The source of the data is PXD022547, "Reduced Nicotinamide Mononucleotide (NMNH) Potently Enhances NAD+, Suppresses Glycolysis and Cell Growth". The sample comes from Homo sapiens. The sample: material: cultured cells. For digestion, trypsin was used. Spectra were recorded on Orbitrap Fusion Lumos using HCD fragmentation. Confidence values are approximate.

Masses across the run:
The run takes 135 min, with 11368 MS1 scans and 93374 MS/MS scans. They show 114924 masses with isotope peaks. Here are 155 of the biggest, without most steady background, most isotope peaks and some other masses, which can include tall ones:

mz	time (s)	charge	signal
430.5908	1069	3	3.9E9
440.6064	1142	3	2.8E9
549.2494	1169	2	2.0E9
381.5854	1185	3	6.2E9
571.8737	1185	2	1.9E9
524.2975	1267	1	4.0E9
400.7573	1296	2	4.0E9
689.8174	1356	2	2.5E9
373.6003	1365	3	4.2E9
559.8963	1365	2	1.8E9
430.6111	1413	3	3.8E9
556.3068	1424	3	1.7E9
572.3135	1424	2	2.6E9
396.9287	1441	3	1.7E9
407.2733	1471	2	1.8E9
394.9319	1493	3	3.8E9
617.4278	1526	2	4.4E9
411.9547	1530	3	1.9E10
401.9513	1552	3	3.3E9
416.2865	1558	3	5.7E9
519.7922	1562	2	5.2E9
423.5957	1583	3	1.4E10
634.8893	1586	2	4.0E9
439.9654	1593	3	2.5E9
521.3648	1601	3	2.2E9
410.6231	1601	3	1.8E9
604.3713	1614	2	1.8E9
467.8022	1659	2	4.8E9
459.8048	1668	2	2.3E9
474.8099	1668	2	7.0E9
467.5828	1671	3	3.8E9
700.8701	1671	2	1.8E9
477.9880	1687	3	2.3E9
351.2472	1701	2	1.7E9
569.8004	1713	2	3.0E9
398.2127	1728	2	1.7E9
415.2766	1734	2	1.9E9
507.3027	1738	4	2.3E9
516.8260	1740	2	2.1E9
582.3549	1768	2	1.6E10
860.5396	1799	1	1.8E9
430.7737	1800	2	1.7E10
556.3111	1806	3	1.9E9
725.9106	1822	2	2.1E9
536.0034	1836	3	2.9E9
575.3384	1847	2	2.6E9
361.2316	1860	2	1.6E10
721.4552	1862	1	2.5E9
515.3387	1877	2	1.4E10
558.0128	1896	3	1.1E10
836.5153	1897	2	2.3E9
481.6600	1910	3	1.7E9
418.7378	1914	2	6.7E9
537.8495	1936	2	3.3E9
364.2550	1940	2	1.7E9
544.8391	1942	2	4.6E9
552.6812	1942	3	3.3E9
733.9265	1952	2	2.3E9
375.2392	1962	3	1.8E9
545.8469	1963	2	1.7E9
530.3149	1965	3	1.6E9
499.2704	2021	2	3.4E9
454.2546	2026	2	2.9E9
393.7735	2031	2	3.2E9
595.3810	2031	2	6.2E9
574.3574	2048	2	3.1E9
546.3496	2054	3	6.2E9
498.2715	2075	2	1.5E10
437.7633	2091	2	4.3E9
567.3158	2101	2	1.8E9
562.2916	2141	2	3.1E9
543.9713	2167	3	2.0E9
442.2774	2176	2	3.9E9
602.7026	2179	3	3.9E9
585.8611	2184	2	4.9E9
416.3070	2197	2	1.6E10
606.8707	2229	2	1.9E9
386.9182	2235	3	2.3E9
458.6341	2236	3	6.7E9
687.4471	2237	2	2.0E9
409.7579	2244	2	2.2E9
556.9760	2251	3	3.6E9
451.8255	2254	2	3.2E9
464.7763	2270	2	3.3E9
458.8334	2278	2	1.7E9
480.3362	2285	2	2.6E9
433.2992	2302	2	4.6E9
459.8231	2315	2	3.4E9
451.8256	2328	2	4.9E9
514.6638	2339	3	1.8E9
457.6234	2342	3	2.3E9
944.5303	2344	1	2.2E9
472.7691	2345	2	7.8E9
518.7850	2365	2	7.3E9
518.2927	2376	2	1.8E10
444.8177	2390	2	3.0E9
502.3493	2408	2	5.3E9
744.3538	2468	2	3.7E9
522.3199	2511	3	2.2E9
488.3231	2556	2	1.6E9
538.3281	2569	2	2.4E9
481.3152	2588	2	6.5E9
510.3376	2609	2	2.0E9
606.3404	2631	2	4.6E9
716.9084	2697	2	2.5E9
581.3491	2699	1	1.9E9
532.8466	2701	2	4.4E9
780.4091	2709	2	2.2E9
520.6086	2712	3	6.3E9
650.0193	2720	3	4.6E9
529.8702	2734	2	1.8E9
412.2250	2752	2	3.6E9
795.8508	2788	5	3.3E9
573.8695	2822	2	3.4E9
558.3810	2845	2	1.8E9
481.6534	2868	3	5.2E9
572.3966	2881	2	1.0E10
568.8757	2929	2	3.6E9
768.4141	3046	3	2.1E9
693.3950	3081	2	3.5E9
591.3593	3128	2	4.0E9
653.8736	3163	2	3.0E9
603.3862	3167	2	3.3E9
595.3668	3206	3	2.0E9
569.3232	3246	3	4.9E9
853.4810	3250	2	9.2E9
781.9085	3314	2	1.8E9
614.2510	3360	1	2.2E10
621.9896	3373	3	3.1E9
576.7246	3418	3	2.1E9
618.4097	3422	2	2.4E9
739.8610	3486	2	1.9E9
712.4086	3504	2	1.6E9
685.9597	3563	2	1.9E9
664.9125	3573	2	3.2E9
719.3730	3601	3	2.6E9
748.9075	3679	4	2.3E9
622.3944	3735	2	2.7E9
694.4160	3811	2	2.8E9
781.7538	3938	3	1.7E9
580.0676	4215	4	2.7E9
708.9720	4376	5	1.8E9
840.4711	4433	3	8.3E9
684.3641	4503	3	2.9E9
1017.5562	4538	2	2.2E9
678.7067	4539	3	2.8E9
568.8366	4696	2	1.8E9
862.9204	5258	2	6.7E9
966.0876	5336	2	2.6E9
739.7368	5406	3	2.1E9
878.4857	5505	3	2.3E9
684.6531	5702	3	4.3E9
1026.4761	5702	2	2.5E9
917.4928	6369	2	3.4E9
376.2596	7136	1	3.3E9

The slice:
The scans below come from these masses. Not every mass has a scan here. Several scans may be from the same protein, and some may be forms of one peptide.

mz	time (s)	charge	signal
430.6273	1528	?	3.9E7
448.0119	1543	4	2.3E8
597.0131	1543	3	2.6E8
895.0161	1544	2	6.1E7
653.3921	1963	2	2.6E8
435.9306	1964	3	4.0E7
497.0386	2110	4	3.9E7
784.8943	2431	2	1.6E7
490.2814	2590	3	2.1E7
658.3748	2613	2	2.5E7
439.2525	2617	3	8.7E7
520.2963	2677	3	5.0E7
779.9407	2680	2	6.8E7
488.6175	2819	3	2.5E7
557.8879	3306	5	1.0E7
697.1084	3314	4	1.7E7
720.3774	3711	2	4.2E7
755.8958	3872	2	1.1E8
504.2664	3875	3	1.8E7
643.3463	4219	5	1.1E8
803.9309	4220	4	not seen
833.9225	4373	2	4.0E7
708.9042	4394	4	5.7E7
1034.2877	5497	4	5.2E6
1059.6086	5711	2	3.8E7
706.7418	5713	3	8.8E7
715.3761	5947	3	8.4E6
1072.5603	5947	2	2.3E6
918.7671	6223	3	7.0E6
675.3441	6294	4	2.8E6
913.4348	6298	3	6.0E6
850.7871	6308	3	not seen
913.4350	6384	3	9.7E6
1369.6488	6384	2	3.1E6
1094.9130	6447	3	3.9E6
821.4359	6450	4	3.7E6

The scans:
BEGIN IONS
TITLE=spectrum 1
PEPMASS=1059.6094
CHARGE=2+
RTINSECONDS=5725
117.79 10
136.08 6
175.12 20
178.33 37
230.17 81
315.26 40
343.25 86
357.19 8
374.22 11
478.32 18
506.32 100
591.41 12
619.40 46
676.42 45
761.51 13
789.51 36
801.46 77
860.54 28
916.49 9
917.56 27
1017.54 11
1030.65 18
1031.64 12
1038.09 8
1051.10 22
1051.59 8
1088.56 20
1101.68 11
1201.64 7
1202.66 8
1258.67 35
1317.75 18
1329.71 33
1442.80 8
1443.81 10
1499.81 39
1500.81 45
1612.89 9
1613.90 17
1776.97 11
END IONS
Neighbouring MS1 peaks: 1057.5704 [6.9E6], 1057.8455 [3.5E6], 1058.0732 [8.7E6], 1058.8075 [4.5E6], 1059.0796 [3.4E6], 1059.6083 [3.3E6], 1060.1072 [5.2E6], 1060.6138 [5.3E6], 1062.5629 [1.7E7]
Explained peaks: y1+ = 175.12, y3+ = 374.22, y7+ = 801.46, y8+ = 916.49, y9+ = 1017.54, y10+ = 1088.56, y11+ = 1201.64, y12+ = 1258.67, y13+ = 1329.71, y14+ = 1442.80, y15+ = 1499.81, y16+ = 1612.89, b1+ = 343.25, b2+ = 506.32, b3+ = 619.40, b4+ = 676.42, b5+ = 789.51, b6+ = 860.54, b7+ = 917.56, b8+ = 1030.65, b9+ = 1101.68, b11+ = 1317.75, y3-NH3+ = 357.19, a1+ = 315.26, a2+ = 478.32, a3+ = 591.41, a5+ = 761.51, p-NH3++ = 1051.10, immonium Y = 136.08, whole tag = 230.17, y14+ isotope = 1443.81, y15+ isotope = 1500.81
Candidate peptides:
- [TMT6plex]-LYIGLAGLATDVQTVAQR (99%)
From: Proteasome subunit beta type-3 (PSMB3, P49720)

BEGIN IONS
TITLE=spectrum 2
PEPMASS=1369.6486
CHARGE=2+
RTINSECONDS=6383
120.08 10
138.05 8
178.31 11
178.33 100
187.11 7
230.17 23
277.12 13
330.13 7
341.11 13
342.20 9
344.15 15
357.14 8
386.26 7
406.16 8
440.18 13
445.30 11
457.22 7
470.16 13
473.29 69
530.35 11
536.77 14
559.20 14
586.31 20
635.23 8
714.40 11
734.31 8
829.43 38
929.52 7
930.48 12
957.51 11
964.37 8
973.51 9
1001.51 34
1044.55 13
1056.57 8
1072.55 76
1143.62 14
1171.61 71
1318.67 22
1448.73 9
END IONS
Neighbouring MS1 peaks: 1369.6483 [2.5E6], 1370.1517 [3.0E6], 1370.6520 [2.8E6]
Explained peaks: b2+ = 473.29, b5+ = 714.40, b6+ = 829.43, b7+ = 930.48, b8+ = 1001.51, b9+ = 1072.55, b10+ = 1171.61, b11+ = 1318.67, a2+ = 445.30, a8+ = 973.51, a9+ = 1044.55, a10+ = 1143.62, internal FE = 277.12, internal DVD = 330.13, internal DLL = 342.20, internal DDL = 344.15, internal PSGD = 357.14, internal FEE = 406.16, immonium F = 120.08, whole tag = 230.17
Candidate peptides:
- DK[TMT6plex]PSGDTAAVFEEGGDVDDLLDMI (90%)
From: X-ray repair cross-complementing protein 5 (XRCC5, P13010)

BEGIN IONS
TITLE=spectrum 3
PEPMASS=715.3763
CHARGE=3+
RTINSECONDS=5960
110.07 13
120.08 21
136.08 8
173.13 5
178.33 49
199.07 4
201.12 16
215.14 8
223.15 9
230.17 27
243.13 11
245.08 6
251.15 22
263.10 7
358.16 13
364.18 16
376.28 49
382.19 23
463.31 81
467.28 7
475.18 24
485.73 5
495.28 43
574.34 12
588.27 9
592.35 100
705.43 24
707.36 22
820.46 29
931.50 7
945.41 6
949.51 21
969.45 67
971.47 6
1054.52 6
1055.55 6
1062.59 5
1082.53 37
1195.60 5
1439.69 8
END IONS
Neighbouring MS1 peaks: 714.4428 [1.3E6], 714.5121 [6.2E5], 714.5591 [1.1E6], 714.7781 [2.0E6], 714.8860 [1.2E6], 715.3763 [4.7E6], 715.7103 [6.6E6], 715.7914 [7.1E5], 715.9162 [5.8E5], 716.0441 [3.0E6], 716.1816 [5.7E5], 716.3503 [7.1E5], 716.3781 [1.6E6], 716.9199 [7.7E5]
Explained peaks: y1+ = 376.28, y2+ = 463.31, y3+ = 592.35, y4+ = 705.43, y5+ = 820.46, y6+ = 949.51, y7+ = 1062.59, b2+ = 251.15, b3+ = 382.19, b4+ = 495.28, b6+ = 707.36, b8+ = 969.45, b9+ = 1082.53, b12+ = 1439.69, y3-H2O+ = 574.34, y6-H2O+ = 931.50, b3-H2O+ = 364.18, a2+ = 223.15, internal LE-CO = 215.14, internal LE = 243.13, internal ED = 245.08, internal DF = 263.10, internal LED = 358.16, internal PDFD = 475.18, internal PDFDL = 588.27, immonium H = 110.07, immonium F = 120.08, whole tag = 230.17
Candidate peptides:
- HLMLPDFDLLEDIESK[TMT6plex] (99%)
From: X-ray repair cross-complementing protein 5 (XRCC5, P13010)

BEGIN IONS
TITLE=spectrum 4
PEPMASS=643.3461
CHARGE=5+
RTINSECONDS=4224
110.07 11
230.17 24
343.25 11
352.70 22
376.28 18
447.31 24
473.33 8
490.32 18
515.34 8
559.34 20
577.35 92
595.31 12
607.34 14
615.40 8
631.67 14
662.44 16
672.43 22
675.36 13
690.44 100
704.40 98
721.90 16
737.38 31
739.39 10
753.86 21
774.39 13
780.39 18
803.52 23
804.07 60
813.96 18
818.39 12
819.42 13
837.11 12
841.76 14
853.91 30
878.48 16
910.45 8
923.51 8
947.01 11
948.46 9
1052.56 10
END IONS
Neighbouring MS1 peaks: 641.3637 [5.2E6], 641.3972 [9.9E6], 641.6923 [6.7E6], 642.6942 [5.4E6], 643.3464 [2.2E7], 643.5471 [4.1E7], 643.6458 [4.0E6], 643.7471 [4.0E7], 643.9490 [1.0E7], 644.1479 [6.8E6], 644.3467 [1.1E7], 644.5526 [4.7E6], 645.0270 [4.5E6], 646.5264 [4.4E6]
Explained peaks: y1+ = 376.28, y2+ = 447.31, y3+ = 607.34, y4+ = 704.40, y4++ = 352.70, y5+ = 819.42, y6+ = 948.46, y8++ = 721.90, y10++ = 813.96, y11++ = 878.48, y12++ = 947.01, y12+++ = 631.67, y13+++ = 675.36, y15+++ = 737.38, y16+++ = 780.39, y17+++ = 804.07, y18+++ = 841.76, b1+ = 343.25, b2+ = 490.32, b3+ = 577.35, b4+ = 690.44, b5+ = 803.52, b18+++ = 837.11, b3-H2O+ = 559.34, b4-H2O+ = 672.43, a4+ = 662.44, internal K[TMT6plex]HED = 739.39, immonium H = 110.07, whole tag = 230.17
Candidate peptides:
- [TMT6plex]-IFSIIAEGEMHEAIK[TMT6plex]HEDPC[Carbamidomethyl]AK[TMT6plex] (99%)
From: Importin-5 (IPO5, O00410)

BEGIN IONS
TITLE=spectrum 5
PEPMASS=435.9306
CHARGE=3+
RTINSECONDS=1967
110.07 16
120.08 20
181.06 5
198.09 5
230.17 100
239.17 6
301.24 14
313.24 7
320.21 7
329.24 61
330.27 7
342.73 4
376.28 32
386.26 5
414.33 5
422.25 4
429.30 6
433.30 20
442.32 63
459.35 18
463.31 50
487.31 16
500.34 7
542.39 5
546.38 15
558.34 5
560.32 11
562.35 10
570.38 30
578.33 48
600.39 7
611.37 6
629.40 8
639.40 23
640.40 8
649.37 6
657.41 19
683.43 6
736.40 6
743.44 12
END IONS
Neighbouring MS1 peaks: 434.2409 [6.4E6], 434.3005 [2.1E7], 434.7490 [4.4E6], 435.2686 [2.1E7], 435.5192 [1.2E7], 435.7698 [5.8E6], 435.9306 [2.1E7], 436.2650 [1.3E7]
Explained peaks: y1+ = 376.28, y2+ = 463.31, y3+ = 578.33, y4+ = 649.37, y5+ = 736.40, b1+ = 329.24, b2+ = 442.32, b3+ = 570.38, b4+ = 657.41, y3-H2O+ = 560.32, b4-H2O+ = 639.40, a1+ = 301.24, a2+ = 414.33, a3+ = 542.39, whole tag = 230.17
Candidate peptides:
- [TMT6plex]-VIQSADSK[TMT6plex] (99%)
From: Importin-5 (IPO5, O00410)

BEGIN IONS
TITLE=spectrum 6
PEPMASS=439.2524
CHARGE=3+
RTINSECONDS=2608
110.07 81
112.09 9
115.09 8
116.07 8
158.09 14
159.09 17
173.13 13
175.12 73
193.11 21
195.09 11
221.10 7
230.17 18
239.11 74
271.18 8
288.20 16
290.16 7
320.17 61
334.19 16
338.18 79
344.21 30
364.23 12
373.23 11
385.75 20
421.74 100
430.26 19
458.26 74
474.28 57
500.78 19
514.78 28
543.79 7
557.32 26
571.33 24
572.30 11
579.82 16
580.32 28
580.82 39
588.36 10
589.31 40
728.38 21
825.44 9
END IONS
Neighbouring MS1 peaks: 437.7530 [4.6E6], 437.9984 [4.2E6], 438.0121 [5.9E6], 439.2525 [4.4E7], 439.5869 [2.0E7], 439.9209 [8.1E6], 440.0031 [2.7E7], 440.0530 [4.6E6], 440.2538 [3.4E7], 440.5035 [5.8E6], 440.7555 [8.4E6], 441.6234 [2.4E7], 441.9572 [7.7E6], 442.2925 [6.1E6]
Explained peaks: y1+ = 175.12, y2+ = 288.20, y3+ = 474.28, y4+ = 589.31, b1+ = 344.21, b2+ = 458.26, b4++ = 364.23, b5++ = 421.74, b6++ = 514.78, y1-NH3+ = 158.09, y2-NH3+ = 271.18, y5-NH3+ = 728.38, b5-NH3+ = 825.44, a2+ = 430.26, immonium R-NH3 = 112.09, immonium W = 159.09, whole tag = 230.17
Candidate peptides:
- [TMT6plex]-NNLRDWLR (99%)
From: Large ribosomal subunit protein eL22 (RPL22, P35268) (or a close relative)

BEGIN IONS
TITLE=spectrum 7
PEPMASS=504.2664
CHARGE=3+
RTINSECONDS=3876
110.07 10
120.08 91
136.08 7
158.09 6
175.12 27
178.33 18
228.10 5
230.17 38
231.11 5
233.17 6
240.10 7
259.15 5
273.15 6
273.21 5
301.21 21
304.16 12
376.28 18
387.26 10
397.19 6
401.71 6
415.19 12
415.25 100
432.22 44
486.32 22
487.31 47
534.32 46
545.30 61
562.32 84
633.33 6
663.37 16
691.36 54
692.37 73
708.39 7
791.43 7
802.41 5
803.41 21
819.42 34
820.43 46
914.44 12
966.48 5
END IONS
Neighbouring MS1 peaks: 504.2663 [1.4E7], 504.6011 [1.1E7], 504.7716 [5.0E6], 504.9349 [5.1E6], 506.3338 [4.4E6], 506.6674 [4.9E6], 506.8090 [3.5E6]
Explained peaks: y1+ = 175.12, y2+ = 304.16, y3+ = 432.22, y4+ = 545.30, y5+ = 692.37, y6+ = 820.43, b1+ = 301.21, b2+ = 415.25, b3+ = 562.32, b4+ = 691.36, b5+ = 819.42, b6+ = 966.48, y1-NH3+ = 158.09, y3-NH3+ = 415.19, y6-NH3+ = 803.41, y6-H2O++ = 401.71, a1+ = 273.21, a2+ = 387.26, a3+ = 534.32, a4+ = 663.37, a5+ = 791.43, immonium F = 120.08, whole tag = 230.17
Candidate peptides:
- [TMT6plex]-ANFEQFLQER (99%)
From: Large ribosomal subunit protein eL22 (RPL22, P35268)

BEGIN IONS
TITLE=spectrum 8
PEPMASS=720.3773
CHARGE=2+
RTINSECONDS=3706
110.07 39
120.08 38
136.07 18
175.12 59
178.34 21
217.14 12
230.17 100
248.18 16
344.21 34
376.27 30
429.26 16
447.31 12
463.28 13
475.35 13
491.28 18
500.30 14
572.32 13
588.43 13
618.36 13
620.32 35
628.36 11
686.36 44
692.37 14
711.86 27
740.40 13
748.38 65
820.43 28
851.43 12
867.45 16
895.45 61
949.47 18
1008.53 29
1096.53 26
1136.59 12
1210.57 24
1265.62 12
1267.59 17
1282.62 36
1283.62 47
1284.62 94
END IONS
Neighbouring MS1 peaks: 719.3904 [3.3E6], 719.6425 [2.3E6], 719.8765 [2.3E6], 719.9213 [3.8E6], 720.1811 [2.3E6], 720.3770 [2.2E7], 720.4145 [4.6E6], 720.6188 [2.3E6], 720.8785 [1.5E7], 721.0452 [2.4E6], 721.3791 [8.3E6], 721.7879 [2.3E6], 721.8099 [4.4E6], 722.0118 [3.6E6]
Against scan 7, this peptide measures about 71.04 Da lighter. Shared peaks include scan 7's y1+, y5+ and y6+. Shifted by that mass: that scan's b2+ to 344.21 (b1+ here), b3+ to 491.28 (b2+ here), b4+ to 620.32 (b3+ here), b5+ to 748.38 (b4+ here), b6+ to 895.45 (b5+ here).
Explained peaks: y1+ = 175.12, y5+ = 692.37, y6+ = 820.43, y7+ = 949.47, y8+ = 1096.53, b1+ = 344.21, b2+ = 491.28, b3+ = 620.32, b4+ = 748.38, b5+ = 895.45, b6+ = 1008.53, b7+ = 1136.59, b8+ = 1265.62, a2+ = 463.28, a5+ = 867.45, p-NH3++ = 711.86, immonium F = 120.08, whole tag = 230.17
Candidate peptides:
- [TMT6plex]-NFEQFLQER (99%)
From: Large ribosomal subunit protein eL22 (RPL22, P35268)

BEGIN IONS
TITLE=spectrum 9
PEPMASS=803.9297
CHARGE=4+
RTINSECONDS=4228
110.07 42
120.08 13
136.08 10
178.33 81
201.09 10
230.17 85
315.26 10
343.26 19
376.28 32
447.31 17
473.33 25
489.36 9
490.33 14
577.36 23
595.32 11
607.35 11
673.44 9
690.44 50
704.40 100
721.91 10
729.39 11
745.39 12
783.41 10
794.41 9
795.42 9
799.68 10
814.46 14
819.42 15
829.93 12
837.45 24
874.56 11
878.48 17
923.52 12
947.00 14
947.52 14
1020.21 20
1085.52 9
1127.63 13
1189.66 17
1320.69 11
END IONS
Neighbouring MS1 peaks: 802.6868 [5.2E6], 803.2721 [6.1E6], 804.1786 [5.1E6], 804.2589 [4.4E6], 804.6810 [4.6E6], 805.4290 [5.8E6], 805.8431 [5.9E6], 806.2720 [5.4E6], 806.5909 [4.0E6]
The same neutral mass as scan 4, in a different charge state and at about the same time. Recurring here: that scan's y1+, y2+, y3+, y4+, y5+, y8++, y11++ and y12++.
Explained peaks: y1+ = 376.28, y2+ = 447.31, y3+ = 607.35, y4+ = 704.40, y5+ = 819.42, y7+ = 1085.52, y8++ = 721.91, y11++ = 878.48, y12++ = 947.00, b1+ = 343.26, b2+ = 490.33, b3+ = 577.36, b4+ = 690.44, b6+ = 874.56, b9+ = 1189.66, b10+ = 1320.69, b11++ = 729.39, a1+ = 315.26, p-NH3++++ = 799.68, internal AE = 201.09, immonium H = 110.07, immonium F = 120.08, whole tag = 230.17
Candidate peptides:
- [TMT6plex]-IFSIIAEGEMHEAIK[TMT6plex]HEDPC[Carbamidomethyl]AK[TMT6plex] (99%)
From: Importin-5 (IPO5, O00410)

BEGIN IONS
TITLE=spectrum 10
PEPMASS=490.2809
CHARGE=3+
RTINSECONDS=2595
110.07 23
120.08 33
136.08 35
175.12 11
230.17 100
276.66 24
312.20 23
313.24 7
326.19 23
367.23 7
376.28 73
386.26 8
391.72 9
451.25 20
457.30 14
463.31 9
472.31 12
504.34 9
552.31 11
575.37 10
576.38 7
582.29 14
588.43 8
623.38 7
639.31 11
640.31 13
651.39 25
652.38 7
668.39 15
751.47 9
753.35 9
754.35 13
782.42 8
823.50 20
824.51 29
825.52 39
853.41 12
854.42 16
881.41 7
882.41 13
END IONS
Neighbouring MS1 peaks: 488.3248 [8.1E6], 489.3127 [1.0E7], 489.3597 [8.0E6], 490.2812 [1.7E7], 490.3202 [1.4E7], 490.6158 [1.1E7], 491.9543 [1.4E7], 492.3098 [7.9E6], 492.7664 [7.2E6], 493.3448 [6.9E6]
Explained peaks: y1+ = 376.28, y3+ = 588.43, b3+ = 451.25, b4+ = 582.29, b5+ = 639.31, b6+ = 753.35, b7+ = 881.41, a7+ = 853.41, immonium F = 120.08, whole tag = 230.17
Candidate peptides:
- RFFMGNQVLK[TMT6plex] (99%)
From: X-ray repair cross-complementing protein 5 (XRCC5, P13010)

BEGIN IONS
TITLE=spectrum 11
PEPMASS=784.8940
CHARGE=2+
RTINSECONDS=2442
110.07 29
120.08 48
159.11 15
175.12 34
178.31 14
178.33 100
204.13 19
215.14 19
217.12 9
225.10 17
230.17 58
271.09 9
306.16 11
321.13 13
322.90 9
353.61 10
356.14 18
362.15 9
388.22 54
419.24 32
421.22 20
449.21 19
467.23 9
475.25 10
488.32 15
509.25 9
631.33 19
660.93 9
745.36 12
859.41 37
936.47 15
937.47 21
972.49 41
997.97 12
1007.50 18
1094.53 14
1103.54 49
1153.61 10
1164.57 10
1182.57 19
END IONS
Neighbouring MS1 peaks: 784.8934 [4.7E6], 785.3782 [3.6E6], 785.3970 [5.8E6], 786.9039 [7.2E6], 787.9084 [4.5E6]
Explained peaks: no ion series assigned
Candidate peptides: not identified

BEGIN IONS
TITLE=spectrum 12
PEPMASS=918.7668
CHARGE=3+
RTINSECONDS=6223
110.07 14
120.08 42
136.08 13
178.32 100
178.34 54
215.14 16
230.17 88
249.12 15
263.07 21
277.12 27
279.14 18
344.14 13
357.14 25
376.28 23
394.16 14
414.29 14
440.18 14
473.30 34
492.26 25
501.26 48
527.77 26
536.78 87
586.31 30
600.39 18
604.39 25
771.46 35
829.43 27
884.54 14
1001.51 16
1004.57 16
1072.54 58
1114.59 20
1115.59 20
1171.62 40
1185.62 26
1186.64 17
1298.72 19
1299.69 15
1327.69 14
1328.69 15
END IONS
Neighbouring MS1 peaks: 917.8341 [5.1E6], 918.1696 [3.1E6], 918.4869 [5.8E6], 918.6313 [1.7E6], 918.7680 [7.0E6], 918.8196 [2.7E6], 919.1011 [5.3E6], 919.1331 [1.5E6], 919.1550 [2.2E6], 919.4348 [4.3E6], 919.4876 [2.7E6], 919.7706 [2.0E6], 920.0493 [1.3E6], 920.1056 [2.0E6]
Compared with scan 2, this peptide measures about 16.00 Da heavier. The peaks in common include scan 2's b2+, b6+, b8+, b9+ and b10+.
Explained peaks: y2+ = 279.14, y3+ = 394.16, b2+ = 473.30, b6+ = 829.43, b8+ = 1001.51, b8++ = 501.26, b9+ = 1072.54, b9++ = 536.78, b10+ = 1171.62, b10++ = 586.31, y2-CH4SO+ = 215.14, b8-H2O++ = 492.26, b9-H2O++ = 527.77, internal FE-CO = 249.12, internal DM[Oxidation] = 263.07, internal FE = 277.12, internal DDL = 344.14, internal PSGD = 357.14, immonium F = 120.08, whole tag = 230.17
Candidate peptides:
- DK[TMT6plex]PSGDTAAVFEEGGDVDDLLDM[Oxidation]I (90%)
From: X-ray repair cross-complementing protein 5 (XRCC5, P13010)

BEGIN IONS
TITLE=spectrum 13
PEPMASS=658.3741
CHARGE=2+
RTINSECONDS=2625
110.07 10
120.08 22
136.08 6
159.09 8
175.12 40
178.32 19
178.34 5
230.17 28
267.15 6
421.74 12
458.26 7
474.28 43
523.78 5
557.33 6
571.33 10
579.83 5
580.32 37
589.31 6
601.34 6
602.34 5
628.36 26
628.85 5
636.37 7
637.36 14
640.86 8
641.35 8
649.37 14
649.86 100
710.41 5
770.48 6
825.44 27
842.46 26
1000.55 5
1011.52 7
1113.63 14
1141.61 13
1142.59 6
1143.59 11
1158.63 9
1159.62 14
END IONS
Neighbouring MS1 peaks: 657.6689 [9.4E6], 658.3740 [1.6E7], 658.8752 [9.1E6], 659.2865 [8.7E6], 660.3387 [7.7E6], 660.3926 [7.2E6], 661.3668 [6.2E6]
Same neutral mass as scan 6, in a different charge state and at about the same time. The peaks in common include scan 6's b2+, b5++, y1+, y3+ and y4+.
Explained peaks: y1+ = 175.12, y3+ = 474.28, y4+ = 589.31, b2+ = 458.26, b5+ = 842.46, b5++ = 421.74, b7+ = 1141.61, b7++ = 571.33, b4-NH3+ = 710.41, b5-NH3+ = 825.44, b6-NH3+ = 1011.52, a7+ = 1113.63, p-H2O++ = 649.37, p-NH3++ = 649.86, immonium W = 159.09, whole tag = 230.17
Candidate peptides:
- [TMT6plex]-NNLRDWLR (90%)
From: Large ribosomal subunit protein eL22 (RPL22, P35268) (or a close relative)

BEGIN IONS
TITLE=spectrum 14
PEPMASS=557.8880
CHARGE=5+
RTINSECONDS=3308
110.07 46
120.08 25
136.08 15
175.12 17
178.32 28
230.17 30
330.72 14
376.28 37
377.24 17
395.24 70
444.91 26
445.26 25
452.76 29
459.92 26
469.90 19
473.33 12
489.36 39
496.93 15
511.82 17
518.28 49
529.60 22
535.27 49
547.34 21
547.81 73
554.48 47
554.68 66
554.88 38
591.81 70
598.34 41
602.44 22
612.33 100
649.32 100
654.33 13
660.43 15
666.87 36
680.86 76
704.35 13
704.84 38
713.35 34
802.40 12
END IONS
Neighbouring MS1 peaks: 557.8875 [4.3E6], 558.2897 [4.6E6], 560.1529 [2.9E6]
Explained peaks: y1+ = 175.12, y3++ = 330.72, y4++ = 395.24, y5++ = 452.76, y6++ = 518.28, y7++ = 591.81, y8++ = 649.32, y9++ = 713.35, b1+ = 377.24, b3+ = 547.34, b4+ = 660.43, b7++ = 547.81, b8++ = 612.33, b9++ = 680.86, b10+++ = 496.93, b11++ = 802.40, b11+++ = 535.27, y9-H2O++ = 704.35, y9-NH3++ = 704.84, p-NH3^5 = 554.48, immonium H = 110.07, immonium F = 120.08, immonium Y = 136.08, whole tag = 230.17, p-NH3^5 isotope = 554.68, p-NH3^5 2nd isotope = 554.88
Candidate peptides:
- [TMT6plex]-FLGLYRDEHQDFMDEQK[TMT6plex]R (99%)
From: Small ribosomal subunit protein mS33 (MRPS33, Q9Y291)

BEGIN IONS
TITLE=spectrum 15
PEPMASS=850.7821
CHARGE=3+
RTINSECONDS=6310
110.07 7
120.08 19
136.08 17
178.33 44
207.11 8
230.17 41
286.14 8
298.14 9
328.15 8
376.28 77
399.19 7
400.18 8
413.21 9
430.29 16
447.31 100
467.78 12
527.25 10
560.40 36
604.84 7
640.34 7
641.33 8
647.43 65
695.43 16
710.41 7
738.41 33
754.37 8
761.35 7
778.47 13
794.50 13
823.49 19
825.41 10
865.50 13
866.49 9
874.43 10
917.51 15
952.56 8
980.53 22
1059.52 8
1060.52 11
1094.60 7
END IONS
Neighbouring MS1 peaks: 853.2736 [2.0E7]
Explained peaks: y1+ = 376.28, y2+ = 447.31, y3+ = 560.40, y4+ = 647.43, y5+ = 778.47, y6+ = 865.50, y7+ = 980.53, b7+ = 761.35, b8+ = 874.43, b10+ = 1059.52, y2-NH3+ = 430.29, a2+ = 207.11, internal AVD = 286.14, internal PTE = 328.15, internal APTE = 399.19, internal NAVD = 400.18, internal PTEAQ = 527.25, immonium Y = 136.08, whole tag = 230.17
Candidate peptides:
- YAPTEAQLNAVDALIDSMSLAK[TMT6plex] (90%)
From: X-ray repair cross-complementing protein 5 (XRCC5, P13010)

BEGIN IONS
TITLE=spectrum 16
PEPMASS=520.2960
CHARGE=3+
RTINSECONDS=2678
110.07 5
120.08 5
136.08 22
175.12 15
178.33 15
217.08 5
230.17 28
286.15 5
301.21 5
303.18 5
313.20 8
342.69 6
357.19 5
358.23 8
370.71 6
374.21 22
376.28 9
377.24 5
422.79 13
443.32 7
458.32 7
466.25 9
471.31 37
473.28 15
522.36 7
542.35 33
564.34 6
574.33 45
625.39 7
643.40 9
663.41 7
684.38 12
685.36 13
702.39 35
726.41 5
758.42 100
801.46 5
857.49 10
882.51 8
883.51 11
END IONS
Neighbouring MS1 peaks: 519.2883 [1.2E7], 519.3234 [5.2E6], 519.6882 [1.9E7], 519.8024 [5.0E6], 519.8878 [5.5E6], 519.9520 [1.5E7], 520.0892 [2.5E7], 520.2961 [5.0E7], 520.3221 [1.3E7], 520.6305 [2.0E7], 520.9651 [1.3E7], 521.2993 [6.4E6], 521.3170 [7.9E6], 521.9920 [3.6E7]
Compared with scan 1, the neutral mass is about 559.34 Da lighter. Shared peaks include that scan's y1+, y3+ and y7+. Shifted by that mass: scan 1's b6+ to 301.21 (b1+ here), b7+ to 358.23 (b2+ here), b8+ to 471.31 (b3+ here), b9+ to 542.35 (b4+ here), b11+ to 758.42 (b6+ here).
Explained peaks: y1+ = 175.12, y2+ = 303.18, y3+ = 374.21, y4+ = 473.28, y5+ = 574.33, y6+ = 702.39, y7+ = 801.46, b1+ = 301.21, b2+ = 358.23, b3+ = 471.31, b4+ = 542.35, b5+ = 643.40, b6+ = 758.42, b7+ = 857.49, y2-NH3+ = 286.15, y3-NH3+ = 357.19, y6-H2O+ = 684.38, y6-NH3+ = 685.36, y6-H2O++ = 342.69, b5-H2O+ = 625.39, a3+ = 443.32, internal TD = 217.08, whole tag = 230.17
Candidate peptides:
- [TMT6plex]-AGLATDVQTVAQR (99%)
From: Proteasome subunit beta type-3 (PSMB3, P49720)

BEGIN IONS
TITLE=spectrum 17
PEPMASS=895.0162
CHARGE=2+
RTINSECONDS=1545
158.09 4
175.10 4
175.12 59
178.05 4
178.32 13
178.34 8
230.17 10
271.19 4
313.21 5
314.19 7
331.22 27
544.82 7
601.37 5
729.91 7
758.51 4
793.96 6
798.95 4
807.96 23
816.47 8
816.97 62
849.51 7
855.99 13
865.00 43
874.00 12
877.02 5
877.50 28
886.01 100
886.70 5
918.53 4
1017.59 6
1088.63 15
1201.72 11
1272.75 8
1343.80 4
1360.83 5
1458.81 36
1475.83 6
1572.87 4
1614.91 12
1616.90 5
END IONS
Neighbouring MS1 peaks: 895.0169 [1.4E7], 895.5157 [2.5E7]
Explained peaks: y1+ = 175.12, y2+ = 331.22, b4+ = 918.53, b5+ = 1017.59, b6+ = 1088.63, b6++ = 544.82, b7+ = 1201.72, b7++ = 601.37, b8+ = 1272.75, b9+ = 1343.80, b10+ = 1458.81, b10++ = 729.91, b11+ = 1614.91, b11++ = 807.96, y1-NH3+ = 158.09, y2-H2O+ = 313.21, y2-NH3+ = 314.19, b11-H2O++ = 798.95, p-H2O++ = 886.01, whole tag = 230.17
Candidate peptides:
- [TMT6plex]-GK[TMT6plex]NC[Carbamidomethyl]VAIAADRR (99%)
From: Proteasome subunit beta type-3 (PSMB3, P49720)

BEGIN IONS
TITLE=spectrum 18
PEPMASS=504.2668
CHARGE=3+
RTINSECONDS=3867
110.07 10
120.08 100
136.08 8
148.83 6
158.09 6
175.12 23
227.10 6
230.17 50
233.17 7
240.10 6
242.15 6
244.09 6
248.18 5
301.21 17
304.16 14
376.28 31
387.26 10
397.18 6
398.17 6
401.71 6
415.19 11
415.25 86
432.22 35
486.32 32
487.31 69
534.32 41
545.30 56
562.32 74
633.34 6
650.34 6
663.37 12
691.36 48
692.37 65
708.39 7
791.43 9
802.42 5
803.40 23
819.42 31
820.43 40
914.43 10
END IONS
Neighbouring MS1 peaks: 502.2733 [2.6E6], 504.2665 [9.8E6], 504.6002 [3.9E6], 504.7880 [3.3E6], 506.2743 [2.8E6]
Same precursor as scan 7 and at about the same time. The peaks in common include that scan's b4+, b5+, y1+, y2+, y3+, y4+, y5+ and y6+.
Explained peaks: y1+ = 175.12, y2+ = 304.16, y3+ = 432.22, y4+ = 545.30, y5+ = 692.37, y6+ = 820.43, b1+ = 301.21, b2+ = 415.25, b3+ = 562.32, b4+ = 691.36, b5+ = 819.42, y1-NH3+ = 158.09, y3-NH3+ = 415.19, y6-H2O+ = 802.42, y6-NH3+ = 803.40, y6-H2O++ = 401.71, a2+ = 387.26, a3+ = 534.32, a4+ = 663.37, a5+ = 791.43, internal LQ = 242.15, immonium F = 120.08, whole tag = 230.17
Candidate peptides:
- [TMT6plex]-ANFEQFLQER (99%)
From: Large ribosomal subunit protein eL22 (RPL22, P35268)

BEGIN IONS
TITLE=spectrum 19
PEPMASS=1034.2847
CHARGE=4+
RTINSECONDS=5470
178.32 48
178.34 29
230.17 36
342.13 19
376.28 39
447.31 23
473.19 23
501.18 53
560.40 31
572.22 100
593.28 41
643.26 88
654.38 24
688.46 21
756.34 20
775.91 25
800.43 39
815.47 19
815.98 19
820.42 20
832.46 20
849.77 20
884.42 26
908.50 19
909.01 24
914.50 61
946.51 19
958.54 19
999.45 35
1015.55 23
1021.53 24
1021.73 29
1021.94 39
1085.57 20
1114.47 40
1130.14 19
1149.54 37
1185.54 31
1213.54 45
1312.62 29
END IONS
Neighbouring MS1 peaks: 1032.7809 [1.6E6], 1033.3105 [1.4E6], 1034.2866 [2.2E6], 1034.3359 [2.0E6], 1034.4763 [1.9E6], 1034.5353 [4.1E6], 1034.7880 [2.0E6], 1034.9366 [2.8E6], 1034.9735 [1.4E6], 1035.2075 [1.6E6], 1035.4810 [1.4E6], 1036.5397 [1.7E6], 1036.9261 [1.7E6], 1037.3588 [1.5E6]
Explained peaks: y1+ = 376.28, y3+ = 654.38, y5+ = 914.50, y6+ = 1015.55, b10++ = 775.91, b11++ = 832.46, b13++ = 946.51, b17+++ = 800.43, whole tag = 230.17
Candidate peptides:
- [TMT6plex]-K[TMT6plex]ASFEEASNQLIN[Deamidated]HIEQFLDTNETPYFMK[TMT6plex] selected as M+1 (85%)
- another sequence or form (15%)
From: X-ray repair cross-complementing protein 5 (XRCC5, P13010)

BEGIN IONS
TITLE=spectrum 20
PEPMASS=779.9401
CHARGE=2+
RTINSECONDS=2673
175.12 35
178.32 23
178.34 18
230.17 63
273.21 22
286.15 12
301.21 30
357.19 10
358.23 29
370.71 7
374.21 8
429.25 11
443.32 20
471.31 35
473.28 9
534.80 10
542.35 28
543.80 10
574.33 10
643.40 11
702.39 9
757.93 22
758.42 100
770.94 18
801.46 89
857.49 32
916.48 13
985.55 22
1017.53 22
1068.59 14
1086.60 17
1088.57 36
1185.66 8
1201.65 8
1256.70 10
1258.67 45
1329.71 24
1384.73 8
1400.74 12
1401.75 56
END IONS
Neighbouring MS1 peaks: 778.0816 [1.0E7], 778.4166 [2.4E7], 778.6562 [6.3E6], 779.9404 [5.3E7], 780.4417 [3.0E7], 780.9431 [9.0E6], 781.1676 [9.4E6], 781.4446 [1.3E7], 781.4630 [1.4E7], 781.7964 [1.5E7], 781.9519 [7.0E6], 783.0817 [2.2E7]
The same neutral mass as scan 16, in a different charge state and at about the same time. The peaks in common include scan 16's b6+, b7+, y1+, y3+, y4+, y5+, y6+ and y7+.
Explained peaks: y1+ = 175.12, y3+ = 374.21, y4+ = 473.28, y5+ = 574.33, y6+ = 702.39, y7+ = 801.46, y8+ = 916.48, y9+ = 1017.53, y10+ = 1088.57, y11+ = 1201.65, y12+ = 1258.67, b1+ = 301.21, b2+ = 358.23, b3+ = 471.31, b4+ = 542.35, b5+ = 643.40, b6+ = 758.42, b7+ = 857.49, b8+ = 985.55, b9+ = 1086.60, b10+ = 1185.66, b11+ = 1256.70, y2-NH3+ = 286.15, y3-NH3+ = 357.19, b9-H2O+ = 1068.59, a1+ = 273.21, a3+ = 443.32, p-H2O++ = 770.94, whole tag = 230.17
Candidate peptides:
- [TMT6plex]-AGLATDVQTVAQR (99%)
From: Proteasome subunit beta type-3 (PSMB3, P49720)

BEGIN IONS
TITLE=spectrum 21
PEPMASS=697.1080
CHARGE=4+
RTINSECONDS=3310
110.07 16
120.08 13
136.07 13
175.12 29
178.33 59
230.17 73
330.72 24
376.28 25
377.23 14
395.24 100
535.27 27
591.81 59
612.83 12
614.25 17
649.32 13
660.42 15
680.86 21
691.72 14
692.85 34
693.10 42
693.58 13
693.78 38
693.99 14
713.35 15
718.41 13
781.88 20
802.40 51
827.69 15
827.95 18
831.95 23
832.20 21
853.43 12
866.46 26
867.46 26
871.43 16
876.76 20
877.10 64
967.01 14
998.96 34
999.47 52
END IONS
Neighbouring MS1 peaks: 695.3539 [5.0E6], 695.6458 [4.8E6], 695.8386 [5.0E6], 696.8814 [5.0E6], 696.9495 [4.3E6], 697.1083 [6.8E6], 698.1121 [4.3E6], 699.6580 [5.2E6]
Same neutral mass as scan 14, in a different charge state and at about the same time. Shared peaks include that scan's b11++, b11+++, y1+, y3++, y4++, y7++, y8++ and y9++.
Explained peaks: y1+ = 175.12, y3++ = 330.72, y4++ = 395.24, y7++ = 591.81, y8++ = 649.32, y9++ = 713.35, y10++ = 781.88, b1+ = 377.23, b4+ = 660.42, b9++ = 680.86, b11++ = 802.40, b11+++ = 535.27, b14++ = 998.96, p-NH3++++ = 692.85, immonium H = 110.07, immonium F = 120.08, immonium Y = 136.07, whole tag = 230.17, p-NH3++++ isotope = 693.10, b14++ isotope = 999.47
Candidate peptides:
- [TMT6plex]-FLGLYRDEHQDFMDEQK[TMT6plex]R (99%)
From: Small ribosomal subunit protein mS33 (MRPS33, Q9Y291)

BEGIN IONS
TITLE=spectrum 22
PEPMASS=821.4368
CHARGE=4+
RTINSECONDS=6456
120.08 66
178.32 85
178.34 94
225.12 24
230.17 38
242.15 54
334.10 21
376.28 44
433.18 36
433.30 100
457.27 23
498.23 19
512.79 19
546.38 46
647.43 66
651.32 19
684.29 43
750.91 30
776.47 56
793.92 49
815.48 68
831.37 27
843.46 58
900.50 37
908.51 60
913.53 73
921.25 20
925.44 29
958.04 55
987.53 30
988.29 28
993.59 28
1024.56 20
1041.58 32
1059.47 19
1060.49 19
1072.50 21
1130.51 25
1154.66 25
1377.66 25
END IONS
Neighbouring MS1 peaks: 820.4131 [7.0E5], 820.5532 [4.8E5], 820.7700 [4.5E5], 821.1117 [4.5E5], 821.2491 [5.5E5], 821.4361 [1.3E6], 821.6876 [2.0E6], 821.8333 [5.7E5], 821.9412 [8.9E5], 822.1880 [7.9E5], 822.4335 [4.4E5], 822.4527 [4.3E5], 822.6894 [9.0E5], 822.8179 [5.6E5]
Explained peaks: y1+ = 376.28, y2+ = 433.30, y3+ = 546.38, y4+ = 647.43, y5+ = 776.47, y6+ = 913.53, y6++ = 457.27, y7+ = 1041.58, y8+ = 1154.66, y12++ = 793.92, y13++ = 843.46, b2+ = 242.15, b9+ = 925.44, b10+ = 1072.50, y7-NH3+ = 1024.56, y7-NH3++ = 512.79, b2-NH3+ = 225.12, internal SMD = 334.10, internal VSMD = 433.18, internal PGSQQ = 498.23, immonium F = 120.08, whole tag = 230.17
Candidate peptides:
- IQPGSQQADFLDALIVSMDVIQHETIGK[TMT6plex] (90%)
From: X-ray repair cross-complementing protein 5 (XRCC5, P13010)

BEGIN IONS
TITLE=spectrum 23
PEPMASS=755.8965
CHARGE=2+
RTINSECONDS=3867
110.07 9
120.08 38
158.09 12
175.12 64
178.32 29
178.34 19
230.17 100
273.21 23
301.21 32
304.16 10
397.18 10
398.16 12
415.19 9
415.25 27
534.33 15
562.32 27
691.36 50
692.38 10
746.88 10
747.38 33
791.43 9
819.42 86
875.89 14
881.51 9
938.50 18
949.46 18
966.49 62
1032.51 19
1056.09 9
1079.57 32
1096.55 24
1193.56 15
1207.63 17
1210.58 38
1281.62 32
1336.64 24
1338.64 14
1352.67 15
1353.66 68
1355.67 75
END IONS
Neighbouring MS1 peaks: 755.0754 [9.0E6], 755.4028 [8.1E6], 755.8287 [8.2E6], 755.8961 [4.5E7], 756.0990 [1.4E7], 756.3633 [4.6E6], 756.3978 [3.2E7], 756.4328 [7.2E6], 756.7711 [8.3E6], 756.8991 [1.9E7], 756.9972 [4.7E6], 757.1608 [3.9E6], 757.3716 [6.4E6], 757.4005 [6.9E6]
Same neutral mass as scan 18, at another charge and at about the same time. The peaks in common include scan 18's b1+, b2+, b3+, b4+, b5+, y1+, y2+ and y5+.
Explained peaks: y1+ = 175.12, y2+ = 304.16, y5+ = 692.38, y8+ = 1096.55, y9+ = 1210.58, b1+ = 301.21, b2+ = 415.25, b3+ = 562.32, b4+ = 691.36, b5+ = 819.42, b6+ = 966.49, b7+ = 1079.57, b8+ = 1207.63, y1-NH3+ = 158.09, y3-NH3+ = 415.19, y9-NH3+ = 1193.56, a1+ = 273.21, a3+ = 534.33, a5+ = 791.43, a6+ = 938.50, p-H2O++ = 746.88, p-NH3++ = 747.38, immonium F = 120.08, whole tag = 230.17
Candidate peptides:
- [TMT6plex]-ANFEQFLQER (99%)
From: Large ribosomal subunit protein eL22 (RPL22, P35268)

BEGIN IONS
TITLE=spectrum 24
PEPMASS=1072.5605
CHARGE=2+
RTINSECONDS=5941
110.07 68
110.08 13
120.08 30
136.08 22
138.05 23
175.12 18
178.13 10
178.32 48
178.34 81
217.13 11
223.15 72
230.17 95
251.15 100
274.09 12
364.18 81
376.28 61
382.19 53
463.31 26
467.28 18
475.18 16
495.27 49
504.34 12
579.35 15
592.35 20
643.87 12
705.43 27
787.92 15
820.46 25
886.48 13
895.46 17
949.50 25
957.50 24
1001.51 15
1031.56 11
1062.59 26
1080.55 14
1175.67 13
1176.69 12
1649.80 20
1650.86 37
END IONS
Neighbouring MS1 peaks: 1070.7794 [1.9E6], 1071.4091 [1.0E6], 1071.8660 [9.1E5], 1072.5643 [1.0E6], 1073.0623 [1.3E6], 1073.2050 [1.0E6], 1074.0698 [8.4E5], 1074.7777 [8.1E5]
Same neutral mass as scan 3, at another charge and at about the same time. Recurring here: that scan's b4+, y1+, y2+, y3+, y4+, y5+, y6+ and y7+.
Explained peaks: y1+ = 376.28, y2+ = 463.31, y3+ = 592.35, y4+ = 705.43, y5+ = 820.46, y6+ = 949.50, y7+ = 1062.59, y8+ = 1175.67, b2+ = 251.15, b3+ = 382.19, b4+ = 495.27, b3-H2O+ = 364.18, a2+ = 223.15, a4+ = 467.28, internal PDFD = 475.18, immonium H = 110.07, immonium F = 120.08, whole tag = 230.17
Candidate peptides:
- HLMLPDFDLLEDIESK[TMT6plex] (99%)
From: X-ray repair cross-complementing protein 5 (XRCC5, P13010)

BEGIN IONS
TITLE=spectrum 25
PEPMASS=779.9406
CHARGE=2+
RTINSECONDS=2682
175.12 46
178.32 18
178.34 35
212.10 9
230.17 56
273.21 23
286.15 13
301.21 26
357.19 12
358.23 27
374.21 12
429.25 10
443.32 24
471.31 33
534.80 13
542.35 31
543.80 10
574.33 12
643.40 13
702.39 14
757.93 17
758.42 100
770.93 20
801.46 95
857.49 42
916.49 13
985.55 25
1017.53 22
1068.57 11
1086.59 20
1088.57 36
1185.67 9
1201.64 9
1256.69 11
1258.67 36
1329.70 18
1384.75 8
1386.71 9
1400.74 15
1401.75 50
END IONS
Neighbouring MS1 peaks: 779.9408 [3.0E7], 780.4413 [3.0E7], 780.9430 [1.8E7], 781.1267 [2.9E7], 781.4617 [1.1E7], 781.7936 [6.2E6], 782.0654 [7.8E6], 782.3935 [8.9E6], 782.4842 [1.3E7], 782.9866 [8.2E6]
Same neutral mass as scan 16, in a different charge state and at about the same time. Recurring here: scan 16's b5+, b6+, b7+, y1+, y3+, y5+, y6+ and y7+.
Explained peaks: y1+ = 175.12, y3+ = 374.21, y5+ = 574.33, y6+ = 702.39, y7+ = 801.46, y8+ = 916.49, y9+ = 1017.53, y10+ = 1088.57, y11+ = 1201.64, y12+ = 1258.67, b1+ = 301.21, b2+ = 358.23, b3+ = 471.31, b4+ = 542.35, b5+ = 643.40, b6+ = 758.42, b7+ = 857.49, b8+ = 985.55, b9+ = 1086.59, b10+ = 1185.67, b11+ = 1256.69, b12+ = 1384.75, y2-NH3+ = 286.15, y3-NH3+ = 357.19, b9-H2O+ = 1068.57, a1+ = 273.21, a3+ = 443.32, p-H2O++ = 770.93, whole tag = 230.17
Candidate peptides:
- [TMT6plex]-AGLATDVQTVAQR (99%)
From: Proteasome subunit beta type-3 (PSMB3, P49720)

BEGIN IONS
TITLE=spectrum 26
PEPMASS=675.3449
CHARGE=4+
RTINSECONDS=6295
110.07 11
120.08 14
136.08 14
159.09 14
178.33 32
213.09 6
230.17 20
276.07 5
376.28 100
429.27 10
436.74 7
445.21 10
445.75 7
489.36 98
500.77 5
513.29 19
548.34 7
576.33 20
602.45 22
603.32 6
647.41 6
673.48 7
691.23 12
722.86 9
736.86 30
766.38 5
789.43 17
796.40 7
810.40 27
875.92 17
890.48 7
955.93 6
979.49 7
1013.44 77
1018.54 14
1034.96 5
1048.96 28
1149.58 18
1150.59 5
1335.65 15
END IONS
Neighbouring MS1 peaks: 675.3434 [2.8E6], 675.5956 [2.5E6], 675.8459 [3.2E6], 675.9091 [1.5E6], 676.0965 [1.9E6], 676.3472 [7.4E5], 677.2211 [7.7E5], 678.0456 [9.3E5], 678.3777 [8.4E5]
Explained peaks: y1+ = 376.28, y2+ = 489.36, y3+ = 602.45, y4+ = 673.48, b3+ = 513.29, b5+ = 789.43, b6+ = 890.48, b7+ = 1018.54, b8+ = 1149.58, b9+ = 1335.65, b10++ = 736.86, b11++ = 810.40, b12++ = 875.92, b13++ = 955.93, b14++ = 1013.44, b15++ = 1048.96, internal C[Carbamidomethyl]D = 276.07, immonium H = 110.07, immonium F = 120.08, immonium Y = 136.08, immonium W = 159.09, whole tag = 230.17
Candidate peptides:
- [TMT6plex]-GPEYLTQMWHFMC[Carbamidomethyl]DALIK[TMT6plex] (98%)
From: Importin-5 (IPO5, O00410)

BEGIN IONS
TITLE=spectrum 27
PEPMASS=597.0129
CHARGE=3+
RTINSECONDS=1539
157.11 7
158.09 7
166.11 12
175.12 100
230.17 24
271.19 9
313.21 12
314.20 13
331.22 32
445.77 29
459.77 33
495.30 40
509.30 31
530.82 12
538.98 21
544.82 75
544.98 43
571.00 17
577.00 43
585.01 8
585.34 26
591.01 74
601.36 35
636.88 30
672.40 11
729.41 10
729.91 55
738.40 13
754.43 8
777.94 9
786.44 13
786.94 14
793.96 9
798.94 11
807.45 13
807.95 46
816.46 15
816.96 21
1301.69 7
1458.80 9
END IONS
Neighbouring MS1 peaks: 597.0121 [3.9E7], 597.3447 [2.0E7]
The same neutral mass as scan 17, in a different charge state and at about the same time. The peaks in common include scan 17's b6++, b7++, b10++, y1+ and y2+.
Explained peaks: y1+ = 175.12, y2+ = 331.22, y2++ = 166.11, b4++ = 459.77, b5++ = 509.30, b6++ = 544.82, b7++ = 601.36, b8++ = 636.88, b9++ = 672.40, b10++ = 729.91, y1-H2O+ = 157.11, y1-NH3+ = 158.09, y2-H2O+ = 313.21, y2-NH3+ = 314.20, y7-H2O+ = 754.43, p-H2O+++ = 591.01, whole tag = 230.17
Candidate peptides:
- [TMT6plex]-GK[TMT6plex]NC[Carbamidomethyl]VAIAADRR (99%)
From: Proteasome subunit beta type-3 (PSMB3, P49720)

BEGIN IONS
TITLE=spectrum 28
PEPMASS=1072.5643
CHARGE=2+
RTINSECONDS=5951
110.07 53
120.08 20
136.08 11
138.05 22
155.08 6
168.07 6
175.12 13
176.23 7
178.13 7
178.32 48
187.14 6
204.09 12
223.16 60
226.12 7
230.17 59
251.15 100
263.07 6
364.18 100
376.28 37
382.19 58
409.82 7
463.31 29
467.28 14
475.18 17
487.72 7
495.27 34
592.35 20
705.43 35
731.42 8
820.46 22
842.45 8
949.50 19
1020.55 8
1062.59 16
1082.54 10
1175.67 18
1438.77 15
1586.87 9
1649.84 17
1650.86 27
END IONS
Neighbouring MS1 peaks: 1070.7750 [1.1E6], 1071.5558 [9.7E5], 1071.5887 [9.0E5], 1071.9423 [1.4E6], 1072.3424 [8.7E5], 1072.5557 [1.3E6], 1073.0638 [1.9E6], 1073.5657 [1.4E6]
Same neutral mass as scan 3, in a different charge state and at about the same time. Recurring here: scan 3's b9+, y1+, y2+, y3+, y4+, y5+, y6+ and y7+.
Explained peaks: y1+ = 376.28, y2+ = 463.31, y3+ = 592.35, y4+ = 705.43, y5+ = 820.46, y6+ = 949.50, y7+ = 1062.59, y8+ = 1175.67, y12+ = 1649.84, b2+ = 251.15, b3+ = 382.19, b4+ = 495.27, b9+ = 1082.54, b3-H2O+ = 364.18, a2+ = 223.16, a4+ = 467.28, internal PDFD = 475.18, immonium H = 110.07, immonium F = 120.08, whole tag = 230.17
Candidate peptides:
- HLMLPDFDLLEDIESK[TMT6plex] (99%)
From: X-ray repair cross-complementing protein 5 (XRCC5, P13010)

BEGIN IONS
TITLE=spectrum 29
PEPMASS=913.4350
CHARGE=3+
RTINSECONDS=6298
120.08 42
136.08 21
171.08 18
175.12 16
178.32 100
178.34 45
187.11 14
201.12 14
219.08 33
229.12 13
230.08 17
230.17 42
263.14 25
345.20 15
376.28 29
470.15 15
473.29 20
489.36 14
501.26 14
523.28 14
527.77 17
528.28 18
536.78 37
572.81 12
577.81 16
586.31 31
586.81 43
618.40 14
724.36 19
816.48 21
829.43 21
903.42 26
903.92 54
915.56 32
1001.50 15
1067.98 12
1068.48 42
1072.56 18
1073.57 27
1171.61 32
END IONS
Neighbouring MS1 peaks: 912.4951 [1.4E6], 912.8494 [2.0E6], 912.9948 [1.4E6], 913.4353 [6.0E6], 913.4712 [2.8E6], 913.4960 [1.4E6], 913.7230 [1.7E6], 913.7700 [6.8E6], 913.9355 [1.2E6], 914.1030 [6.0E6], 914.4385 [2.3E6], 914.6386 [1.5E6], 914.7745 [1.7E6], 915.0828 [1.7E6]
The same neutral mass as scan 2, at another charge. The peaks in common include that scan's b2+, b6+, b8+, b9+ and b10+.
Explained peaks: y2+ = 263.14, b2+ = 473.29, b6+ = 829.43, b8+ = 1001.50, b8++ = 501.26, b9+ = 1072.56, b9++ = 536.78, b10+ = 1171.61, b10++ = 586.31, b12++ = 724.36, b16++ = 903.42, b19++ = 1067.98, b9-H2O++ = 527.77, b10-NH3++ = 577.81, internal GGD = 230.08, immonium F = 120.08, whole tag = 230.17, b9-H2O++ isotope = 528.28, b10++ isotope = 586.81, b16++ isotope = 903.92
Candidate peptides:
- DK[TMT6plex]PSGDTAAVFEEGGDVDDLLDMI (90%)
From: X-ray repair cross-complementing protein 5 (XRCC5, P13010)

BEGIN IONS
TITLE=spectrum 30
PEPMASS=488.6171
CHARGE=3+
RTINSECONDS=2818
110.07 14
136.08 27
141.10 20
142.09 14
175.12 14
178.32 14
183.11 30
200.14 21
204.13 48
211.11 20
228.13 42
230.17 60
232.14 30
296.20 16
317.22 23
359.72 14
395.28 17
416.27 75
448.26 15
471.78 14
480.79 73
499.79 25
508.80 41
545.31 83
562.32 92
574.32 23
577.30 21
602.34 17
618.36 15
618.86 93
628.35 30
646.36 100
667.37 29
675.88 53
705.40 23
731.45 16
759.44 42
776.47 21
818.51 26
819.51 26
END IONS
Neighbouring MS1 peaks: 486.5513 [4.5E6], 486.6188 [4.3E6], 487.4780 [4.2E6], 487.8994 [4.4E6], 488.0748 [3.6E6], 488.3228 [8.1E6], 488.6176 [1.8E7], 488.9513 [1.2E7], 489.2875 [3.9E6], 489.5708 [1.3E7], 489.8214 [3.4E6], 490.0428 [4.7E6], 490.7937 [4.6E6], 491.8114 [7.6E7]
Explained peaks: y1+ = 175.12, y2+ = 232.14, y4++ = 359.72, y5++ = 416.27, y6++ = 480.79, y7++ = 562.32, y8++ = 618.86, y9++ = 675.88, b2+ = 228.13, y6-H2O++ = 471.78, y9-NH3++ = 667.37, b2-NH3+ = 211.11, a2+ = 200.14, immonium Y = 136.08, whole tag = 230.17
Candidate peptides:
- LNLYELK[TMT6plex]EGR (99%)
From: Proteasome subunit beta type-3 (PSMB3, P49720)

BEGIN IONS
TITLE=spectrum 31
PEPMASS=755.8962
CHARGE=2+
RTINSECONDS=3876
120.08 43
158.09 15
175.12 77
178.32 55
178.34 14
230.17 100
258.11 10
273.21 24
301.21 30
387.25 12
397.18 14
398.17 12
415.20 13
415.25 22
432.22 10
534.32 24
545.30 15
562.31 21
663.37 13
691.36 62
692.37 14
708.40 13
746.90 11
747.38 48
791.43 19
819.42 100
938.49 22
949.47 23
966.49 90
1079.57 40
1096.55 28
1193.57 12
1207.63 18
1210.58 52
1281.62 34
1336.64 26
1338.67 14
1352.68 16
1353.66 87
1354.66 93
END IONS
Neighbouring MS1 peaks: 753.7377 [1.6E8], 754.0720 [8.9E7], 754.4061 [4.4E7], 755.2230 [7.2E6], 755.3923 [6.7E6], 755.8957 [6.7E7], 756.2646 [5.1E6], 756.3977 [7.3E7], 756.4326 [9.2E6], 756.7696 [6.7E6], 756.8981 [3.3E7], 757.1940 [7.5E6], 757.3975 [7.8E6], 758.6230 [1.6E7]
The same neutral mass as scan 7, in a different charge state and at about the same time. Shared peaks include scan 7's b3+, b4+, b5+, b6+, y1+, y3+, y4+ and y5+.
Explained peaks: y1+ = 175.12, y3+ = 432.22, y4+ = 545.30, y5+ = 692.37, y7+ = 949.47, y8+ = 1096.55, y9+ = 1210.58, b1+ = 301.21, b2+ = 415.25, b3+ = 562.31, b4+ = 691.36, b5+ = 819.42, b6+ = 966.49, b7+ = 1079.57, b8+ = 1207.63, y1-NH3+ = 158.09, y3-NH3+ = 415.20, y9-NH3+ = 1193.57, a1+ = 273.21, a2+ = 387.25, a3+ = 534.32, a5+ = 791.43, a6+ = 938.49, p-H2O++ = 746.90, p-NH3++ = 747.38, internal EQ = 258.11, immonium F = 120.08, whole tag = 230.17
Candidate peptides:
- [TMT6plex]-ANFEQFLQER (99%)
From: Large ribosomal subunit protein eL22 (RPL22, P35268)

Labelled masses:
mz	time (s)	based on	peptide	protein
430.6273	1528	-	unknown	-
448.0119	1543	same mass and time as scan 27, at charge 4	[TMT6plex]-GK[TMT6plex]NC[Carbamidomethyl]VAIAADRR	PSMB3
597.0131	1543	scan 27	[TMT6plex]-GK[TMT6plex]NC[Carbamidomethyl]VAIAADRR	PSMB3
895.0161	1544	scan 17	[TMT6plex]-GK[TMT6plex]NC[Carbamidomethyl]VAIAADRR	PSMB3
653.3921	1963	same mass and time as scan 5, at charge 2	[TMT6plex]-VIQSADSK[TMT6plex]	IPO5
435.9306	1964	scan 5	[TMT6plex]-VIQSADSK[TMT6plex]	IPO5
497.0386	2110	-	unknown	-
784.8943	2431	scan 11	unknown	-
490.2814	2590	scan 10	RFFMGNQVLK[TMT6plex]	XRCC5
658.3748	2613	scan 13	[TMT6plex]-NNLRDWLR	RPL22 (or a close relative)
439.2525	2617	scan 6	[TMT6plex]-NNLRDWLR	RPL22 (or a close relative)
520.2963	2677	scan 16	[TMT6plex]-AGLATDVQTVAQR	PSMB3
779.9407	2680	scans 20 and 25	[TMT6plex]-AGLATDVQTVAQR	PSMB3
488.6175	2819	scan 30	LNLYELK[TMT6plex]EGR	PSMB3
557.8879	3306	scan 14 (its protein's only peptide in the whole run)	[TMT6plex]-FLGLYRDEHQDFMDEQK[TMT6plex]R	MRPS33 (rests on one peptide)
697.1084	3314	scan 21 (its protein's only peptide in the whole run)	[TMT6plex]-FLGLYRDEHQDFMDEQK[TMT6plex]R	MRPS33 (rests on one peptide)
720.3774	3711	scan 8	[TMT6plex]-NFEQFLQER	RPL22
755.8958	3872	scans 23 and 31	[TMT6plex]-ANFEQFLQER	RPL22
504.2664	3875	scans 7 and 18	[TMT6plex]-ANFEQFLQER	RPL22
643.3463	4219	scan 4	[TMT6plex]-IFSIIAEGEMHEAIK[TMT6plex]HEDPC[Carbamidomethyl]AK[TMT6plex]	IPO5
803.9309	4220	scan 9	[TMT6plex]-IFSIIAEGEMHEAIK[TMT6plex]HEDPC[Carbamidomethyl]AK[TMT6plex]	IPO5
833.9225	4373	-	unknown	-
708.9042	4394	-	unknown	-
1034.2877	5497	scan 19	[TMT6plex]-K[TMT6plex]ASFEEASNQLIN[Deamidated]HIEQFLDTNETPYFMK[TMT6plex] selected as M+1	XRCC5
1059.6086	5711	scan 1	[TMT6plex]-LYIGLAGLATDVQTVAQR	PSMB3
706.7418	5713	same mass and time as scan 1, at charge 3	[TMT6plex]-LYIGLAGLATDVQTVAQR	PSMB3
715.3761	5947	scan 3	HLMLPDFDLLEDIESK[TMT6plex]	XRCC5
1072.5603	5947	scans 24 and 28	HLMLPDFDLLEDIESK[TMT6plex]	XRCC5
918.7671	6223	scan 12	DK[TMT6plex]PSGDTAAVFEEGGDVDDLLDM[Oxidation]I	XRCC5
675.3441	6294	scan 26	[TMT6plex]-GPEYLTQMWHFMC[Carbamidomethyl]DALIK[TMT6plex]	IPO5
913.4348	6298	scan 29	DK[TMT6plex]PSGDTAAVFEEGGDVDDLLDMI	XRCC5
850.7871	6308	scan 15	YAPTEAQLNAVDALIDSMSLAK[TMT6plex]	XRCC5
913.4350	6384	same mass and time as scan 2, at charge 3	DK[TMT6plex]PSGDTAAVFEEGGDVDDLLDMI	XRCC5
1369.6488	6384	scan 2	DK[TMT6plex]PSGDTAAVFEEGGDVDDLLDMI	XRCC5
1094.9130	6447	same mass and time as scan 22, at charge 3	IQPGSQQADFLDALIVSMDVIQHETIGK[TMT6plex]	XRCC5
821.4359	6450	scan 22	IQPGSQQADFLDALIVSMDVIQHETIGK[TMT6plex]	XRCC5

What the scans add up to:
- Scans 1, 16, 17, 20, 25, 27 and 30: 4 peptides of Proteasome subunit beta type-3 (PSMB3, P49720). These scans cover residues 16-27, 49-66 and 71-80 of its 205 residues.
- Scans 2, 3, 10, 12, 15, 19, 22, 24, 28 and 29: 6 peptides of X-ray repair cross-complementing protein 5 (XRCC5, P13010). These scans cover residues 82-125, 354-363, 444-465, 606-634 and 709-732 of its 732 residues.
- Scans 4, 5, 9 and 26: 3 peptides of Importin-5 (IPO5, O00410). These scans cover residues 738-755, 954-961 and 1038-1059 of its 1097 residues.
- Scans 6, 7, 8, 13, 18, 23 and 31: 3 peptides of Large ribosomal subunit protein eL22 (RPL22, P35268). These scans cover residues 37-46 and 94-101 of its 128 residues. 1 of the peptides could also come from a close relative.